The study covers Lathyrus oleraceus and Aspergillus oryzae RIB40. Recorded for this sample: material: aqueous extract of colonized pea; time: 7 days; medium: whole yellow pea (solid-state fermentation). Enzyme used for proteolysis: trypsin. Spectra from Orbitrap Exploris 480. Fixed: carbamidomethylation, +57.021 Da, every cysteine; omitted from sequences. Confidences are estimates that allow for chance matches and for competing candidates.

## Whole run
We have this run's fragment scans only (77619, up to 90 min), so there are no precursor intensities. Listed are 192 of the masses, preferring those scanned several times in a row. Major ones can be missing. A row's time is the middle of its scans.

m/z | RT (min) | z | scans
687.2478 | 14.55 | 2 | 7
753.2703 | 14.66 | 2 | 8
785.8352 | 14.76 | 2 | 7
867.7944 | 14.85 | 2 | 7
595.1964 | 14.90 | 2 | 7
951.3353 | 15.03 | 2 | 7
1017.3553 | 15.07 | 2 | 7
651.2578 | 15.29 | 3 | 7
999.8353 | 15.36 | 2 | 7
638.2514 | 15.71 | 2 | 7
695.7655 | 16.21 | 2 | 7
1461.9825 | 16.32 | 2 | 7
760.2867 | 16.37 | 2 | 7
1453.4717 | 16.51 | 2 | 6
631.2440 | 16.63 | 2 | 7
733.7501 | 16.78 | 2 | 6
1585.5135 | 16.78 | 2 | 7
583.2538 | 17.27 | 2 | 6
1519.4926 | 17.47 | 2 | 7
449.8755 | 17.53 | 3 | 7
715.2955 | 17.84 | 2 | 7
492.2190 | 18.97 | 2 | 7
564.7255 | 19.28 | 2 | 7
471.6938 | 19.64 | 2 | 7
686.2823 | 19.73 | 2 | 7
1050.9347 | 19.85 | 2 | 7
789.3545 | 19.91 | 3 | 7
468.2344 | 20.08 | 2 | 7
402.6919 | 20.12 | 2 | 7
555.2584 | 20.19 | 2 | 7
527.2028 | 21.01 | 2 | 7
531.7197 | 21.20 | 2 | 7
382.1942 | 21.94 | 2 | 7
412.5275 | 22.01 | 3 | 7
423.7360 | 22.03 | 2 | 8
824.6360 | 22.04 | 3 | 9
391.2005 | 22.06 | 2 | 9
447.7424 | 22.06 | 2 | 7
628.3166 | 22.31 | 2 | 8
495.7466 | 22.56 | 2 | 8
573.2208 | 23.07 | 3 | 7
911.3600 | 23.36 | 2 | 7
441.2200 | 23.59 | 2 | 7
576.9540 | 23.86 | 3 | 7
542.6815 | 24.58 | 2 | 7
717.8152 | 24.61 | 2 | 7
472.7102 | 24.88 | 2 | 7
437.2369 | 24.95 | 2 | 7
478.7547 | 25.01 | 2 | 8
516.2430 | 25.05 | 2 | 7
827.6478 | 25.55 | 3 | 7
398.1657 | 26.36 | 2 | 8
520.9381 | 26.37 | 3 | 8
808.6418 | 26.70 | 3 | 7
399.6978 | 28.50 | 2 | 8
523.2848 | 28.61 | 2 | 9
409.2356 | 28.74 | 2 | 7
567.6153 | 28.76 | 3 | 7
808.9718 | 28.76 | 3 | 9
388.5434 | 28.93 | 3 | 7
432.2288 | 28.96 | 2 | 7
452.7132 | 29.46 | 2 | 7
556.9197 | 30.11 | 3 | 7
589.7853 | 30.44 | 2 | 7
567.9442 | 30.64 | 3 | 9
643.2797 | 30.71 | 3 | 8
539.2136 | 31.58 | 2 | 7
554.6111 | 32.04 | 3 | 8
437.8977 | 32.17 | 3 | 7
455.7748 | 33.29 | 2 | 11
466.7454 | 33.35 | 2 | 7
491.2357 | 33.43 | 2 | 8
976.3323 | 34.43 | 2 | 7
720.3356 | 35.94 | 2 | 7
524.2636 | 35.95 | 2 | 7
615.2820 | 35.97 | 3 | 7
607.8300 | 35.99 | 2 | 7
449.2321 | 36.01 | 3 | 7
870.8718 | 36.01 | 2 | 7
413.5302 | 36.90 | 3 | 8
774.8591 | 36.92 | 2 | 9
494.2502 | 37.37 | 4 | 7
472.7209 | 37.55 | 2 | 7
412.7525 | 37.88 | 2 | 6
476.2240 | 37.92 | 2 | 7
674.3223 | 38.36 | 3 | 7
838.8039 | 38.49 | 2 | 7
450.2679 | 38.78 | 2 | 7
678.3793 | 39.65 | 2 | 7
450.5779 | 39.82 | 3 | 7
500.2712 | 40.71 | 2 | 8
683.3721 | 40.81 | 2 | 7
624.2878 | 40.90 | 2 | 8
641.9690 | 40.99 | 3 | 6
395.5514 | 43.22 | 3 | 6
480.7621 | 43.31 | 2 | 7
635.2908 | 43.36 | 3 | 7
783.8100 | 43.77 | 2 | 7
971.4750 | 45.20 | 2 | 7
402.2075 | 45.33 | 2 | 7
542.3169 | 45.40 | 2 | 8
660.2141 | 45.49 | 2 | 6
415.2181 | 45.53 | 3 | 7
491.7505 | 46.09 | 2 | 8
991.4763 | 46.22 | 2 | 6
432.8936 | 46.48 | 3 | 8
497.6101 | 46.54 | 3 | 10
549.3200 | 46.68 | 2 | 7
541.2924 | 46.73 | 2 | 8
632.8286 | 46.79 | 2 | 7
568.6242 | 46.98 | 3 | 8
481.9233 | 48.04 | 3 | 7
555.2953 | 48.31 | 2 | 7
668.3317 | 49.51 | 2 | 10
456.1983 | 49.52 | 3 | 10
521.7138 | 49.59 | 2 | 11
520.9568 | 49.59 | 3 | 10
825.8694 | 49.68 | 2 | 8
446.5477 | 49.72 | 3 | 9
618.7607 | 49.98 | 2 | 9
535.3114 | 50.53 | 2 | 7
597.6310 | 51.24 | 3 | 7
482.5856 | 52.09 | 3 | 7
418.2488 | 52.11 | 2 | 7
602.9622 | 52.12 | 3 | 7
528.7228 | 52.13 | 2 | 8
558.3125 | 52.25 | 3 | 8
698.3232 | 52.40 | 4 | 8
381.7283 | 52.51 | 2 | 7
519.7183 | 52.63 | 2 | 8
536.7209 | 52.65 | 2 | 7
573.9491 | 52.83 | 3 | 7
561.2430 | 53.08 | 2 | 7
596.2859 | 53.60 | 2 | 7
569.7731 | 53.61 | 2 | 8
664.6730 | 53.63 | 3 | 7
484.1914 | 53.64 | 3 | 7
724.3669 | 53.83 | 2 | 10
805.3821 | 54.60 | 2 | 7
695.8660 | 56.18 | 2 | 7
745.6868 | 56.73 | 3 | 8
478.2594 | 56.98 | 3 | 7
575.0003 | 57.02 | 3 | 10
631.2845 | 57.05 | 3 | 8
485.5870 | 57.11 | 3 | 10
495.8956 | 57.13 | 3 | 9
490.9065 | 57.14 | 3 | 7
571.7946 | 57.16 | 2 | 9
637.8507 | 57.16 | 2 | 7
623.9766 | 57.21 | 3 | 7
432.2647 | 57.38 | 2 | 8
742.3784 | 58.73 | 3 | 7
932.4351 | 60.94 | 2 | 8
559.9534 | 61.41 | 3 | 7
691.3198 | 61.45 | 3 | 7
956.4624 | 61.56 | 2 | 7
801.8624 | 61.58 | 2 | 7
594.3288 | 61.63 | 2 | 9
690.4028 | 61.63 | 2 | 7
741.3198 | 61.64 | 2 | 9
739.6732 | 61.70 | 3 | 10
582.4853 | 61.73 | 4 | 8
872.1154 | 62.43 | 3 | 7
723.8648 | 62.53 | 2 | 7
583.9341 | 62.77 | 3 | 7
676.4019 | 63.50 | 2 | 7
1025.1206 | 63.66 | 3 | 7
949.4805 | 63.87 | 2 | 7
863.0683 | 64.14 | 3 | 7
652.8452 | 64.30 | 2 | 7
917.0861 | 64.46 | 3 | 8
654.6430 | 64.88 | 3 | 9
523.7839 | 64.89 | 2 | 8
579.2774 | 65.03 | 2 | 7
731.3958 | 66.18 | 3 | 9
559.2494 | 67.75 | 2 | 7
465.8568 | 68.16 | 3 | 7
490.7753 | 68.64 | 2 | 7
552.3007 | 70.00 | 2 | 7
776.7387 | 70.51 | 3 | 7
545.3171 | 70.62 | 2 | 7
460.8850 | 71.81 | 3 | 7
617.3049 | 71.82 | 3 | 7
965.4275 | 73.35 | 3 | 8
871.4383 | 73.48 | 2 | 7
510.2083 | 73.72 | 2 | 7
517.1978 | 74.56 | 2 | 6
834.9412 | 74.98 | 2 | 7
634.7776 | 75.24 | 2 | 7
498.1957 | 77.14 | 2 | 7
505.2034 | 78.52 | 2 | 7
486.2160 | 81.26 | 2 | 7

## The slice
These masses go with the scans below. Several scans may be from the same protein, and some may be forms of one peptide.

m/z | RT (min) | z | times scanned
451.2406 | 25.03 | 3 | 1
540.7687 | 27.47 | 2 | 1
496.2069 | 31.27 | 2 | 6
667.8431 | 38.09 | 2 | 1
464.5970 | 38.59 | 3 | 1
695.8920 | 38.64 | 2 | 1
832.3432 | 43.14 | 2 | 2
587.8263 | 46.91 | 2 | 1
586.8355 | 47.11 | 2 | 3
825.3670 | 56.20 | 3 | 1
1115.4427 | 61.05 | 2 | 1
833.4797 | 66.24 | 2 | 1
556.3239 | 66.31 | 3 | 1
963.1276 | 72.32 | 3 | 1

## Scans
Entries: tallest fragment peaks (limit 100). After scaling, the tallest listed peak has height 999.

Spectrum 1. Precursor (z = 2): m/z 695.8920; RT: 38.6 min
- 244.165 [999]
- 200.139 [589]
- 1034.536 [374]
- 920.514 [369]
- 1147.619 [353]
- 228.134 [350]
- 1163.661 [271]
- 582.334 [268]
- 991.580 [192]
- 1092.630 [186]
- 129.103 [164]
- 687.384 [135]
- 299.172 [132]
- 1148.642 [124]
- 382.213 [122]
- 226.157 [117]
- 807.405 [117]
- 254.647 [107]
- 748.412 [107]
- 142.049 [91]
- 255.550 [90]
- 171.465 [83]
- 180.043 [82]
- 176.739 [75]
Interpreted peaks:
y2: 244.165
y8: 920.514
y9: 991.580
y10: 1092.630
y11: 1163.661
y11^2: 582.334
b2: 228.134
b3: 299.172
b10: 1034.536
b11: 1147.619
y1-H2O: 129.103
y2-H2O: 226.157
b4-H2O: 382.213
a2: 200.139
precursor-NH3^2: 687.384
Candidate: NIATAHLAQNIPK 0.99

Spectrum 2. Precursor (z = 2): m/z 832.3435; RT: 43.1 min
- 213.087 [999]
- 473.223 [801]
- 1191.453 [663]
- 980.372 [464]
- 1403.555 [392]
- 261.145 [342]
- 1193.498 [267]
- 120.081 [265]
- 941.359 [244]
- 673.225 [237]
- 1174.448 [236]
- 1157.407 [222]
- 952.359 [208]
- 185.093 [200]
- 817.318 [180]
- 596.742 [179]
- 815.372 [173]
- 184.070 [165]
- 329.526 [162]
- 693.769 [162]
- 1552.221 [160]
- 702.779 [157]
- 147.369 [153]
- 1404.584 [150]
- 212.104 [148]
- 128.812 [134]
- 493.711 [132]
Interpreted peaks:
y2: 261.145
y4: 473.223
b8: 817.318
b9: 980.372
b11: 1191.453
b13: 1403.555
b3-H2O: 184.070
b11-NH3: 1174.448
b13-NH3^2: 693.769
int(PD-CO): 185.093
int(PN): 212.104
int(PD): 213.087
imm(F): 120.081
Candidate: GSGNFCGHYPNPDIE 0.85; another sequence or form 0.15

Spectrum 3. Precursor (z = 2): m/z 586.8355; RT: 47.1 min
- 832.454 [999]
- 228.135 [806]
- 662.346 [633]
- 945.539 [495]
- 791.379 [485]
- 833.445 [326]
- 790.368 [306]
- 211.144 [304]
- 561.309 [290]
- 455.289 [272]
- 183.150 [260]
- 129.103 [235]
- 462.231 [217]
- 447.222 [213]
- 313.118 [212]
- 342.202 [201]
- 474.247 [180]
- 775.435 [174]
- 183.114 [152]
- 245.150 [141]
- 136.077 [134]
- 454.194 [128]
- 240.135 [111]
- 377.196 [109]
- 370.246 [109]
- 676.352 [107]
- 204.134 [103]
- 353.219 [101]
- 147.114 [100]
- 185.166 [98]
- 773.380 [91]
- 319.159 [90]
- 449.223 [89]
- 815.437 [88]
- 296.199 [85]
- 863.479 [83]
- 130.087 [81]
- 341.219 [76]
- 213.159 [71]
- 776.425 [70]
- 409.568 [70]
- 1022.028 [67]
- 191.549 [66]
Interpreted peaks:
y1: 147.114
y4: 462.231
y5: 561.309
y6: 662.346
y7: 775.435
y8: 832.454
y9: 945.539
b3: 228.135
b4: 341.219
y1-H2O: 129.103
y1-NH3: 130.087
y8-NH3: 815.437
int(VL-CO): 185.166
int(VL): 213.159
Candidate: AGVLGITVNSNK 0.99

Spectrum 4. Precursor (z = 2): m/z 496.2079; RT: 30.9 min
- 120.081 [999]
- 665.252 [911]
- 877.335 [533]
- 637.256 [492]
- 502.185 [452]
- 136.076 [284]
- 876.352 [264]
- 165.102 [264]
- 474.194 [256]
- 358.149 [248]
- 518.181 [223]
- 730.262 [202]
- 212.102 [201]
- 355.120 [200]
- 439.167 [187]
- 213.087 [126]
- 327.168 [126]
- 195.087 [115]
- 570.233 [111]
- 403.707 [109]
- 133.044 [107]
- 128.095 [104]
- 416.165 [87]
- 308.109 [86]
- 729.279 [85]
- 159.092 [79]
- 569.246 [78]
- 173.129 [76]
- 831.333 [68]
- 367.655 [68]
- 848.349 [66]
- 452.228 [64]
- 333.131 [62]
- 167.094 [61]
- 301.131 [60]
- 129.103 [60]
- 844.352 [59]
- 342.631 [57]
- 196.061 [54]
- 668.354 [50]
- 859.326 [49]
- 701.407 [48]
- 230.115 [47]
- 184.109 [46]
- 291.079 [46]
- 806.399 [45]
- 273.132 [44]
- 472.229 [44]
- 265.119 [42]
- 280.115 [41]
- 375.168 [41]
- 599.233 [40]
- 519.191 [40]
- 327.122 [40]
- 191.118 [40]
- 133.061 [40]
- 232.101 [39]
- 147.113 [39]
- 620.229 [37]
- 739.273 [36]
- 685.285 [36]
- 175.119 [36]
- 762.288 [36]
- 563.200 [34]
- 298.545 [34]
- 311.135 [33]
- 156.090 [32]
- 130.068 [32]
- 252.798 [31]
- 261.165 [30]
Interpreted peaks:
y2: 230.115
y3: 327.168
y7: 844.352
b2: 308.109
b4: 502.185
b5: 665.252
b5^2: 333.131
b7: 876.352
y2-H2O: 212.102
y2-NH3: 213.087
b7-NH3: 859.326
a2: 280.115
a4: 474.194
a5: 637.256
int(CGH): 355.120
int(YPN): 375.168
int(CGHY): 518.181
imm(F): 120.081
imm(C(cam)): 133.044
imm(Y): 136.076
Candidate: FCGHYPNP 0.98

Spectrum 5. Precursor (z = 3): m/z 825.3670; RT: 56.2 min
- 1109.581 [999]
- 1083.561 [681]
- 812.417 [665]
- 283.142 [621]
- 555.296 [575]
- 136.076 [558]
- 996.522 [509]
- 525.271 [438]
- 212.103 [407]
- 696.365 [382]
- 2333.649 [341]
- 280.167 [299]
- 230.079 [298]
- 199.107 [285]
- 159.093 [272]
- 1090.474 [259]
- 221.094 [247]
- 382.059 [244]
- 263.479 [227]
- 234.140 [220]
Interpreted peaks:
y4: 525.271
y7: 812.417
y10: 1109.581
y10^2: 555.296
y13^2: 696.365
b2: 230.079
int(PT): 199.107
int(PN): 212.103
int(PNA): 283.142
imm(Y): 136.076
imm(W): 159.093
Candidate: DNWCTNYEPNAPTVSSITYNK 0.90

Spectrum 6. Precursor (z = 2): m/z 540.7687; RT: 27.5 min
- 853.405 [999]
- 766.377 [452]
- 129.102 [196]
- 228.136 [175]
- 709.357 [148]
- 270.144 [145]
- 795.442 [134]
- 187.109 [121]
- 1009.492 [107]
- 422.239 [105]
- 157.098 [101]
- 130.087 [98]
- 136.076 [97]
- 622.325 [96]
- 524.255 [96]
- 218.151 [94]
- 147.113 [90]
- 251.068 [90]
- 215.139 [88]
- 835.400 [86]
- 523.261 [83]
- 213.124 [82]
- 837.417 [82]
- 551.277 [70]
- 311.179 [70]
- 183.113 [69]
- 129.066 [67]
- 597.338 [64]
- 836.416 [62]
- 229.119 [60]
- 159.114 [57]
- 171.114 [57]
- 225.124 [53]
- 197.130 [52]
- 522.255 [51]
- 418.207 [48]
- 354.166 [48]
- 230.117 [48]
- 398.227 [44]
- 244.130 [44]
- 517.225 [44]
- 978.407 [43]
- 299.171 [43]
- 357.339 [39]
Interpreted peaks:
y1: 147.113
y2: 218.151
y4: 422.239
y5: 551.277
y6: 622.325
y7: 709.357
y8: 766.377
y9: 853.405
y11: 1009.492
b2: 129.066
b3: 228.136
y1-H2O: 129.102
y1-NH3: 130.087
y9-H2O: 835.400
y9-H2O^2: 418.207
int(GV): 157.098
int(VS-CO): 159.114
int(VS): 187.109
int(GVS): 244.130
Candidate: AGVSGSAEGFAK 0.99

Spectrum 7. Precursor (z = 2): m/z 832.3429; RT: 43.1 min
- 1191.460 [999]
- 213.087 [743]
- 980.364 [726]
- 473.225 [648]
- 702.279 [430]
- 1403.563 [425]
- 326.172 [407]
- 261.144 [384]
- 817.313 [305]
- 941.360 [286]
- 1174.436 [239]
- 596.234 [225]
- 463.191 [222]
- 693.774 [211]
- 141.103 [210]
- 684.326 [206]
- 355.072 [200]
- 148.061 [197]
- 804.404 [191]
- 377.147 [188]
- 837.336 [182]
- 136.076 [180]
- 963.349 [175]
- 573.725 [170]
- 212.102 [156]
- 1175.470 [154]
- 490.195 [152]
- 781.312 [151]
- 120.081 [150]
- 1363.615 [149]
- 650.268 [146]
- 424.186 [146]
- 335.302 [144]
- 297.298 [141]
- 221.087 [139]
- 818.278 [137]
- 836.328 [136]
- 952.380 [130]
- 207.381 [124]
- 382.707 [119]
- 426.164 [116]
Same precursor as scan 2 and at about the same time. The peaks in common include scan 2's b8, b9, b11, b13, y2 and y4.
Interpreted peaks:
y1: 148.061
y2: 261.144
y4: 473.225
y6: 684.326
b5: 463.191
b8: 817.313
b9: 980.364
b11: 1191.460
b11^2: 596.234
b13: 1403.563
b13^2: 702.279
b9-NH3: 963.349
b11-NH3: 1174.436
b13-NH3^2: 693.774
a9: 952.380
int(PN): 212.102
int(PD): 213.087
int(PDI): 326.172
int(PNPD): 424.186
imm(F): 120.081
imm(Y): 136.076
Candidate: GSGNFCGHYPNPDIE 0.90

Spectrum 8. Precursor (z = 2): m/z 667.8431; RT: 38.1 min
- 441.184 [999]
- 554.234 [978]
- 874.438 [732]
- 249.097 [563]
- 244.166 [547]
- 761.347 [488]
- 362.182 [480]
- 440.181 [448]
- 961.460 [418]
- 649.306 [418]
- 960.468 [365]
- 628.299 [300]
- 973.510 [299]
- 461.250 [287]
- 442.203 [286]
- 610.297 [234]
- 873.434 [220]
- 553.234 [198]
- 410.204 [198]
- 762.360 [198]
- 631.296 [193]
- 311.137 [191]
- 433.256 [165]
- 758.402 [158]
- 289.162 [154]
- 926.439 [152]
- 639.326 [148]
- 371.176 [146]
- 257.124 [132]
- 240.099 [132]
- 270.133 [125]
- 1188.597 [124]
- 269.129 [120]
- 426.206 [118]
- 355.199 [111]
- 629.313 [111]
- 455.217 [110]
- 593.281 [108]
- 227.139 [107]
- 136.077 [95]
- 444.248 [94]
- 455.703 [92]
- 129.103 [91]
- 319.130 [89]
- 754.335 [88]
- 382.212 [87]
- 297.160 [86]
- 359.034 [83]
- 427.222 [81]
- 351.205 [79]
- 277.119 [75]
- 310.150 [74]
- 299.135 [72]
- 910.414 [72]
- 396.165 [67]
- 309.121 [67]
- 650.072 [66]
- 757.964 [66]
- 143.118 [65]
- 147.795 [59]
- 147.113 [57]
Interpreted peaks:
y2: 289.162
y7: 761.347
y8: 874.438
y9: 973.510
b2: 249.097
b3: 362.182
b4: 461.250
a4: 433.256
Candidate: [Gln->pyro-Glu]-QHIVLGTQADNR 0.90
Probable co-eluting peptide: QQAVSNPSGGLSDGSGLAEPK, charge 3, m/z 666.99; its peaks: y1 147.113, y2 244.166, b2 257.124, y4 444.248, y8 758.402, y9 873.434, y10 960.468

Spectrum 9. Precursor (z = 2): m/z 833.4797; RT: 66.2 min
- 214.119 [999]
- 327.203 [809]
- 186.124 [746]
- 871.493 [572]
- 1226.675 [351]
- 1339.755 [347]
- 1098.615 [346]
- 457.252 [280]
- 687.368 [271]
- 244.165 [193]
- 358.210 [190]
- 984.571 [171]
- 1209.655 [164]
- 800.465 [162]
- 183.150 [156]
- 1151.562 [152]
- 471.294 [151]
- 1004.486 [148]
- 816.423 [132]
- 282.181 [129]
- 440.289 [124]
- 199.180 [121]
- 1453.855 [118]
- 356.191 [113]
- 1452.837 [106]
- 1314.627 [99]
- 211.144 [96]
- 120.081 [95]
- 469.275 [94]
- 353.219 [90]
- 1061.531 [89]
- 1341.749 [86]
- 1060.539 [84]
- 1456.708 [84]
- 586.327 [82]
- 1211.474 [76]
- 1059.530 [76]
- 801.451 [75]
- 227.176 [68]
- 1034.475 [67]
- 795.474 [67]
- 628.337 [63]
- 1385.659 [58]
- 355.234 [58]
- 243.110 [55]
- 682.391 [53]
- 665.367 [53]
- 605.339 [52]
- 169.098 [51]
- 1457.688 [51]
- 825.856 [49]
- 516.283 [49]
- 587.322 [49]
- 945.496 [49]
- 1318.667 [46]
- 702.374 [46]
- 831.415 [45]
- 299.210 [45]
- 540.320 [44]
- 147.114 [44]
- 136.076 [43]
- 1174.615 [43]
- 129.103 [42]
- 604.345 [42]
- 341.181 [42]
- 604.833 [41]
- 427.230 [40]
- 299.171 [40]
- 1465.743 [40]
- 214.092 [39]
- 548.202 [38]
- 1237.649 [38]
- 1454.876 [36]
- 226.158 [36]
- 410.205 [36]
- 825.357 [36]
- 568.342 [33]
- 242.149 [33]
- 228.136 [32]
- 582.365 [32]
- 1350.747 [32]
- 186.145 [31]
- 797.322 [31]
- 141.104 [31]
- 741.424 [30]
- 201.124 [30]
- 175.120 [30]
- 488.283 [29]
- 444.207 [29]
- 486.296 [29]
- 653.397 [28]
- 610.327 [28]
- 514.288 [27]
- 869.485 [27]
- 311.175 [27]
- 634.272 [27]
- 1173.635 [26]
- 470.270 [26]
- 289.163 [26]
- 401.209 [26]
Interpreted peaks:
y1: 147.114
y2: 244.165
y3: 358.210
y4: 471.294
y5: 586.327
y6: 687.368
y7: 800.465
y8: 871.493
y9: 984.571
y10: 1098.615
y11: 1226.675
y12: 1339.755
y13: 1452.837
b2: 214.119
b3: 327.203
b4: 440.289
b5: 568.342
b6: 682.391
b7: 795.474
y1-H2O: 129.103
y3-NH3: 341.181
y11-NH3: 1209.655
y11-H2O^2: 604.833
y11-NH3^2: 605.339
b6-NH3: 665.367
a2: 186.124
a3: 299.210
int(II-CO): 199.180
int(II): 227.176
int(NI): 228.136
int(IQ): 242.149
int(QN): 243.110
int(NIA): 299.171
int(IIQ): 355.234
int(IQN): 356.191
int(QNIA): 427.230
int(TDIN): 444.207
int(IIQN): 469.275
Candidate: NVIIQNIAITDINPK 0.99

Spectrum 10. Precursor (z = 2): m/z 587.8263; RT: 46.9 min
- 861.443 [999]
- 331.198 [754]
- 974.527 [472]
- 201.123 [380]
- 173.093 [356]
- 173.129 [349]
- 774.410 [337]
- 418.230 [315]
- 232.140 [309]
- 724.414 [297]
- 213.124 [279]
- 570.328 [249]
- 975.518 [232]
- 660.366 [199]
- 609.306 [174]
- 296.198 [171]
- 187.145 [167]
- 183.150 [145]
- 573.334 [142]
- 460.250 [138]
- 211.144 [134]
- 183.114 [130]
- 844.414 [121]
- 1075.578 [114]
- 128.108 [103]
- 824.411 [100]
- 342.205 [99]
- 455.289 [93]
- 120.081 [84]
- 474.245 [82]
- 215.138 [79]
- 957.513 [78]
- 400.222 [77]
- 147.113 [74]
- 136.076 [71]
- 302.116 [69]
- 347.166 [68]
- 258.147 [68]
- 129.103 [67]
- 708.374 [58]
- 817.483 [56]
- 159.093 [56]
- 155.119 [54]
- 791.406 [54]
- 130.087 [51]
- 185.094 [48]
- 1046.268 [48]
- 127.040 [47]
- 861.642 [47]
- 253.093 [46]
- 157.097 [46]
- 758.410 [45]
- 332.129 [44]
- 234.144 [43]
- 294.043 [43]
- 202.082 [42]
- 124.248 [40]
Interpreted peaks:
y2: 232.140
y3: 347.166
y4: 460.250
y5: 573.334
y6: 660.366
y7: 774.410
y8: 861.443
y9: 974.527
y10: 1075.578
b2: 201.123
y8-NH3: 844.414
b2-H2O: 183.114
b3-H2O: 296.198
a2: 173.129
int(TI-CO): 187.145
int(SN): 202.082
int(TI): 215.138
Candidate: VTISNSLIDGR 0.99

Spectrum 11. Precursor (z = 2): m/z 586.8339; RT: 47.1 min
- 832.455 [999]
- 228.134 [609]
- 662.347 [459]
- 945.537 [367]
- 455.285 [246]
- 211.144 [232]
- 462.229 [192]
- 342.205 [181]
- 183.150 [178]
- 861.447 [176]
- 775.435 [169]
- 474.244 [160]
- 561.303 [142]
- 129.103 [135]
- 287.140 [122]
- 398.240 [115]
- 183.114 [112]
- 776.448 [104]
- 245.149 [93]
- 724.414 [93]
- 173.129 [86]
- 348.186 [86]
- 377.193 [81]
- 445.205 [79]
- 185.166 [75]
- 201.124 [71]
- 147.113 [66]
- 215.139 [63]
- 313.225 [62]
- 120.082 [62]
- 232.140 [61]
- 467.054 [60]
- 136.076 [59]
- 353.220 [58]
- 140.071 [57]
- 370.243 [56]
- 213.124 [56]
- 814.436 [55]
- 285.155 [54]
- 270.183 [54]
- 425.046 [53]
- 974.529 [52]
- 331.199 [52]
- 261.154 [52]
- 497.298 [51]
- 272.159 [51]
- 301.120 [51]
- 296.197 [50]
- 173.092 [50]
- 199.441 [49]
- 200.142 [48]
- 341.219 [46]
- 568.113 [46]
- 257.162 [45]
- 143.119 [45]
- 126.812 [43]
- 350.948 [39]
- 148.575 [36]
The same precursor as scan 3 and at about the same time. Shared peaks include that scan's b4, y1, y4, y5, y6, y7, y8 and y9.
Interpreted peaks:
y1: 147.113
y2: 261.154
y3: 348.186
y4: 462.229
y5: 561.303
y6: 662.347
y7: 775.435
y8: 832.455
y9: 945.537
b3: 228.134
b4: 341.219
b5: 398.240
y1-H2O: 129.103
y4-NH3: 445.205
y8-H2O: 814.436
a3: 200.142
a4: 313.225
a5: 370.243
int(TV-CO): 173.129
int(TV-H2O): 183.114
int(TV): 201.124
int(IT): 215.139
int(GVL): 270.183
int(GIT): 272.159
Candidate: AGVLGITVNSNK 0.99

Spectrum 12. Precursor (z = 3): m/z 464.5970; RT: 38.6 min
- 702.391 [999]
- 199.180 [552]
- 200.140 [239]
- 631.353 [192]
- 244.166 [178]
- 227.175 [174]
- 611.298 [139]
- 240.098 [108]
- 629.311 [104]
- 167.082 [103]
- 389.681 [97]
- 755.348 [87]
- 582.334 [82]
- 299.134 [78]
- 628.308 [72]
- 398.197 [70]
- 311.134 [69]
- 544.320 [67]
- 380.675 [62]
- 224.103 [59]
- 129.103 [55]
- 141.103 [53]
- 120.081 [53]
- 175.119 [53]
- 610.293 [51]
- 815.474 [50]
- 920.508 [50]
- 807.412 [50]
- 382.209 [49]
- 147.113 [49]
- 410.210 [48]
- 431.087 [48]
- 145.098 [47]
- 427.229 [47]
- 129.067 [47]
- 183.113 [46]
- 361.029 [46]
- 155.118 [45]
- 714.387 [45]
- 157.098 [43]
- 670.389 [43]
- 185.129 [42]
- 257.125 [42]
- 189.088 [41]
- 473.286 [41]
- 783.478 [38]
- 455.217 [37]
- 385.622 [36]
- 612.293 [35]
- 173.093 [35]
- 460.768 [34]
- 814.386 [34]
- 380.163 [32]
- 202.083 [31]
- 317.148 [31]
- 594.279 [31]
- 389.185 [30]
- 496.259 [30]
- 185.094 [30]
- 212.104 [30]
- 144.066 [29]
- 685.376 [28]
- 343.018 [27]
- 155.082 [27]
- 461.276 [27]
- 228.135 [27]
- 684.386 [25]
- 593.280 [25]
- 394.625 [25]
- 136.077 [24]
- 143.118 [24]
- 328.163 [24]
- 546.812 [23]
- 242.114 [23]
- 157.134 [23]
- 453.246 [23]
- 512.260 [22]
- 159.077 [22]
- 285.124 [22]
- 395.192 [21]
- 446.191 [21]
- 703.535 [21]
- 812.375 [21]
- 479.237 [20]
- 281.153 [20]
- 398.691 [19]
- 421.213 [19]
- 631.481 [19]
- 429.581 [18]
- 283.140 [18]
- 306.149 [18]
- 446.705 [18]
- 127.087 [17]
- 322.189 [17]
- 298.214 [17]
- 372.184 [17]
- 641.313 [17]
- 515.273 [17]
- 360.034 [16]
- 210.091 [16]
Interpreted peaks:
y1: 147.113
y2: 244.166
y6: 670.389
y7: 783.478
y8^2: 460.768
y10^2: 546.812
y11^2: 582.334
b2: 228.135
y1-H2O: 129.103
b4-H2O: 382.209
b5-H2O: 453.246
a2: 200.140
Candidate: NIATAHLAQNIPK picked at isotope +1 0.85; another sequence or form 0.15

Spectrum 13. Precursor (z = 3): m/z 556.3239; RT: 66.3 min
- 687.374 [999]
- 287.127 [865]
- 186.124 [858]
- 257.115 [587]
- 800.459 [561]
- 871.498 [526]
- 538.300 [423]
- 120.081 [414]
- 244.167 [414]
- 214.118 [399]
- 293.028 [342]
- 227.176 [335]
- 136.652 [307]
Interpreted peaks:
y2: 244.167
y6: 687.374
y7: 800.459
y8: 871.498
b2: 214.118
a2: 186.124
int(II): 227.176
Candidate: NVIIQNIAITDINPK picked at isotope +1 0.90

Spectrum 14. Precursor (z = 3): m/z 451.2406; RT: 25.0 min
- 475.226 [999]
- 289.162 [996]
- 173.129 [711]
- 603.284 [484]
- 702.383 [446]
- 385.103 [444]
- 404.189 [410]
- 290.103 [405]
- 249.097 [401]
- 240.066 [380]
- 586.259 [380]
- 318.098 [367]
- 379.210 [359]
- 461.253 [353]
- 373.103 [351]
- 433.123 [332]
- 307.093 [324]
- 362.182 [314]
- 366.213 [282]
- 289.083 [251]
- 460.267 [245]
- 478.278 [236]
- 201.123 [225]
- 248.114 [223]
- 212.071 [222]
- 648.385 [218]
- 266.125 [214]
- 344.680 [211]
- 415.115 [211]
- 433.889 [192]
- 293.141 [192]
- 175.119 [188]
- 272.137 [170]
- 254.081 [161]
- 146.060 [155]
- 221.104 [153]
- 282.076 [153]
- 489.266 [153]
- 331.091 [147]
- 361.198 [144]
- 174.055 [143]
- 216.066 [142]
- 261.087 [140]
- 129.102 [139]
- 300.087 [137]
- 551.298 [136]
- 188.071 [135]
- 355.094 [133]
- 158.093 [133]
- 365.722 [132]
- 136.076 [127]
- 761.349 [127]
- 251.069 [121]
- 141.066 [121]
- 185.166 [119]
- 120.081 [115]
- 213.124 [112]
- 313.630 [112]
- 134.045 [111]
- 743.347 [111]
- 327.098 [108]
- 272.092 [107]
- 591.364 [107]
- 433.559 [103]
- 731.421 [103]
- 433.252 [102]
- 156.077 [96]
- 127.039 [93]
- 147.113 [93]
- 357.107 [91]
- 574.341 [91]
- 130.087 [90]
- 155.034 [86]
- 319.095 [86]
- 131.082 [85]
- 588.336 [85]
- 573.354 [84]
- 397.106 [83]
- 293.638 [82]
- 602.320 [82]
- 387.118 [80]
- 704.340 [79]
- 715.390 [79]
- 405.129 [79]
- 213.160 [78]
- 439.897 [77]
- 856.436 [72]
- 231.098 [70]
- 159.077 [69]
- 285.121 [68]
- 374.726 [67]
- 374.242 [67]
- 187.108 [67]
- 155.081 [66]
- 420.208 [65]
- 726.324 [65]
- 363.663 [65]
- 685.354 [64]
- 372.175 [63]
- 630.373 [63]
Against scan 8, this peptide measures about 17.03 Da heavier. Shared peaks include that scan's y2 and y7. Shifted by that mass: that scan's b2 to 266.125, b3 to 379.210, b4 to 478.278.
Interpreted peaks:
y1: 175.119
y2: 289.162
y3: 404.189
y4: 475.226
y5: 603.284
y6: 704.340
y7: 761.349
b2: 266.125
b3: 379.210
b4: 478.278
b5: 591.364
b6: 648.385
y1-NH3: 158.093
y2-NH3: 272.137
y5-NH3: 586.259
y5-H2O^2: 293.141
y7-H2O: 743.347
y7-H2O^2: 372.175
b2-H2O: 248.114
b2-NH3: 249.097
b3-H2O: 361.198
b3-NH3: 362.182
b4-H2O: 460.267
b4-NH3: 461.253
b5-H2O: 573.354
b5-NH3: 574.341
b6-H2O: 630.373
b7-H2O: 731.421
b7-H2O^2: 366.213
int(GT-CO): 131.082
int(GT-H2O): 141.066
int(GT): 159.077
int(IV-CO): 185.166
int(IV): 213.160
Candidate: QHIVLGTQADNR 0.99

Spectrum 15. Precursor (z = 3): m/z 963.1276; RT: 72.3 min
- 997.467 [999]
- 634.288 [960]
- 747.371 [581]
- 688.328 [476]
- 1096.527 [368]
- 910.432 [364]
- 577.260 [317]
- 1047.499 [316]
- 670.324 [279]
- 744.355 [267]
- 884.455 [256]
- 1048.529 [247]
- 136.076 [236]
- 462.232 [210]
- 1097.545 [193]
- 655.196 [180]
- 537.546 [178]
Interpreted peaks:
y4: 462.232
y5: 577.260
y6: 634.288
y7: 747.371
y8: 910.432
y9: 997.467
y10: 1096.527
b9: 688.328
b11: 884.455
b12: 1047.499
b9-H2O: 670.324
imm(Y): 136.076
Candidate: GVTGGGSATPVYPSTTDELVSYLGDSEAR picked at isotope +1 0.90

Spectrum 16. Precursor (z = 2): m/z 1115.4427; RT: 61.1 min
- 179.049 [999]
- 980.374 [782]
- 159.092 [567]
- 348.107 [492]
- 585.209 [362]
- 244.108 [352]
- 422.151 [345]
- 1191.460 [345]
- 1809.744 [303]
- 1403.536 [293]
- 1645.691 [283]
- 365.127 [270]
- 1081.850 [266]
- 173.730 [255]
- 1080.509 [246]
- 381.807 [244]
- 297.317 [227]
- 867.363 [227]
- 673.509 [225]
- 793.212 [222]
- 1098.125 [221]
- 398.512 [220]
Against scan 2, the neutral mass is about 566.20 Da heavier. Shared peaks include scan 2's b9, b11 and b13.
Interpreted peaks:
y1: 179.049
y2: 365.127
y3: 422.151
y4: 585.209
b9: 980.374
b11: 1191.460
b13: 1403.536
b15: 1645.691
int(GW): 244.108
imm(W): 159.092
Candidate: GSGNFCGHYPNPDIEYGWC 0.90

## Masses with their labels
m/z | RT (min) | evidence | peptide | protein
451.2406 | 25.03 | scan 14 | QHIVLGTQADNR | pel1
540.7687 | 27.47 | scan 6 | AGVSGSAEGFAK | pel1
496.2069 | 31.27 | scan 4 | FCGHYPNP | Albumin-1 A (P62926)
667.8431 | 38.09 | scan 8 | [Gln->pyro-Glu]-QHIVLGTQADNR | pel1
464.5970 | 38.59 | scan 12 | NIATAHLAQNIPK picked at isotope +1 | pel1
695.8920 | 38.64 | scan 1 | NIATAHLAQNIPK | pel1
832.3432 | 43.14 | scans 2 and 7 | GSGNFCGHYPNPDIE | Albumin-1 A (P62926)
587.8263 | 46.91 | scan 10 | VTISNSLIDGR | pel1
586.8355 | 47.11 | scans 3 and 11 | AGVLGITVNSNK | pel1
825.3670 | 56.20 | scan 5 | DNWCTNYEPNAPTVSSITYNK | pel1
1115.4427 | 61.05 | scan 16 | GSGNFCGHYPNPDIEYGWC | Albumin-1 A (P62926)
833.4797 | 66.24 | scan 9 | NVIIQNIAITDINPK | pel1
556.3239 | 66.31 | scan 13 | NVIIQNIAITDINPK picked at isotope +1 | pel1
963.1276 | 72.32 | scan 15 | GVTGGGSATPVYPSTTDELVSYLGDSEAR picked at isotope +1 | pel1

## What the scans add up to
- Scans 1, 3, 5, 6, 8, 9, 10, 11, 12, 13, 14 and 15: 8 peptides of Pectin lyase 1 (pel1, Q2TWM1). These scans cover residues 21-61, 99-131, 155-169, 198-220 and 358-370 of its 381 residues.
- Scans 2, 4, 7 and 16: 3 peptides of Albumin-1 A (P62926, Pisum sativum). These scans cover residues 86-104 of its 130 residues.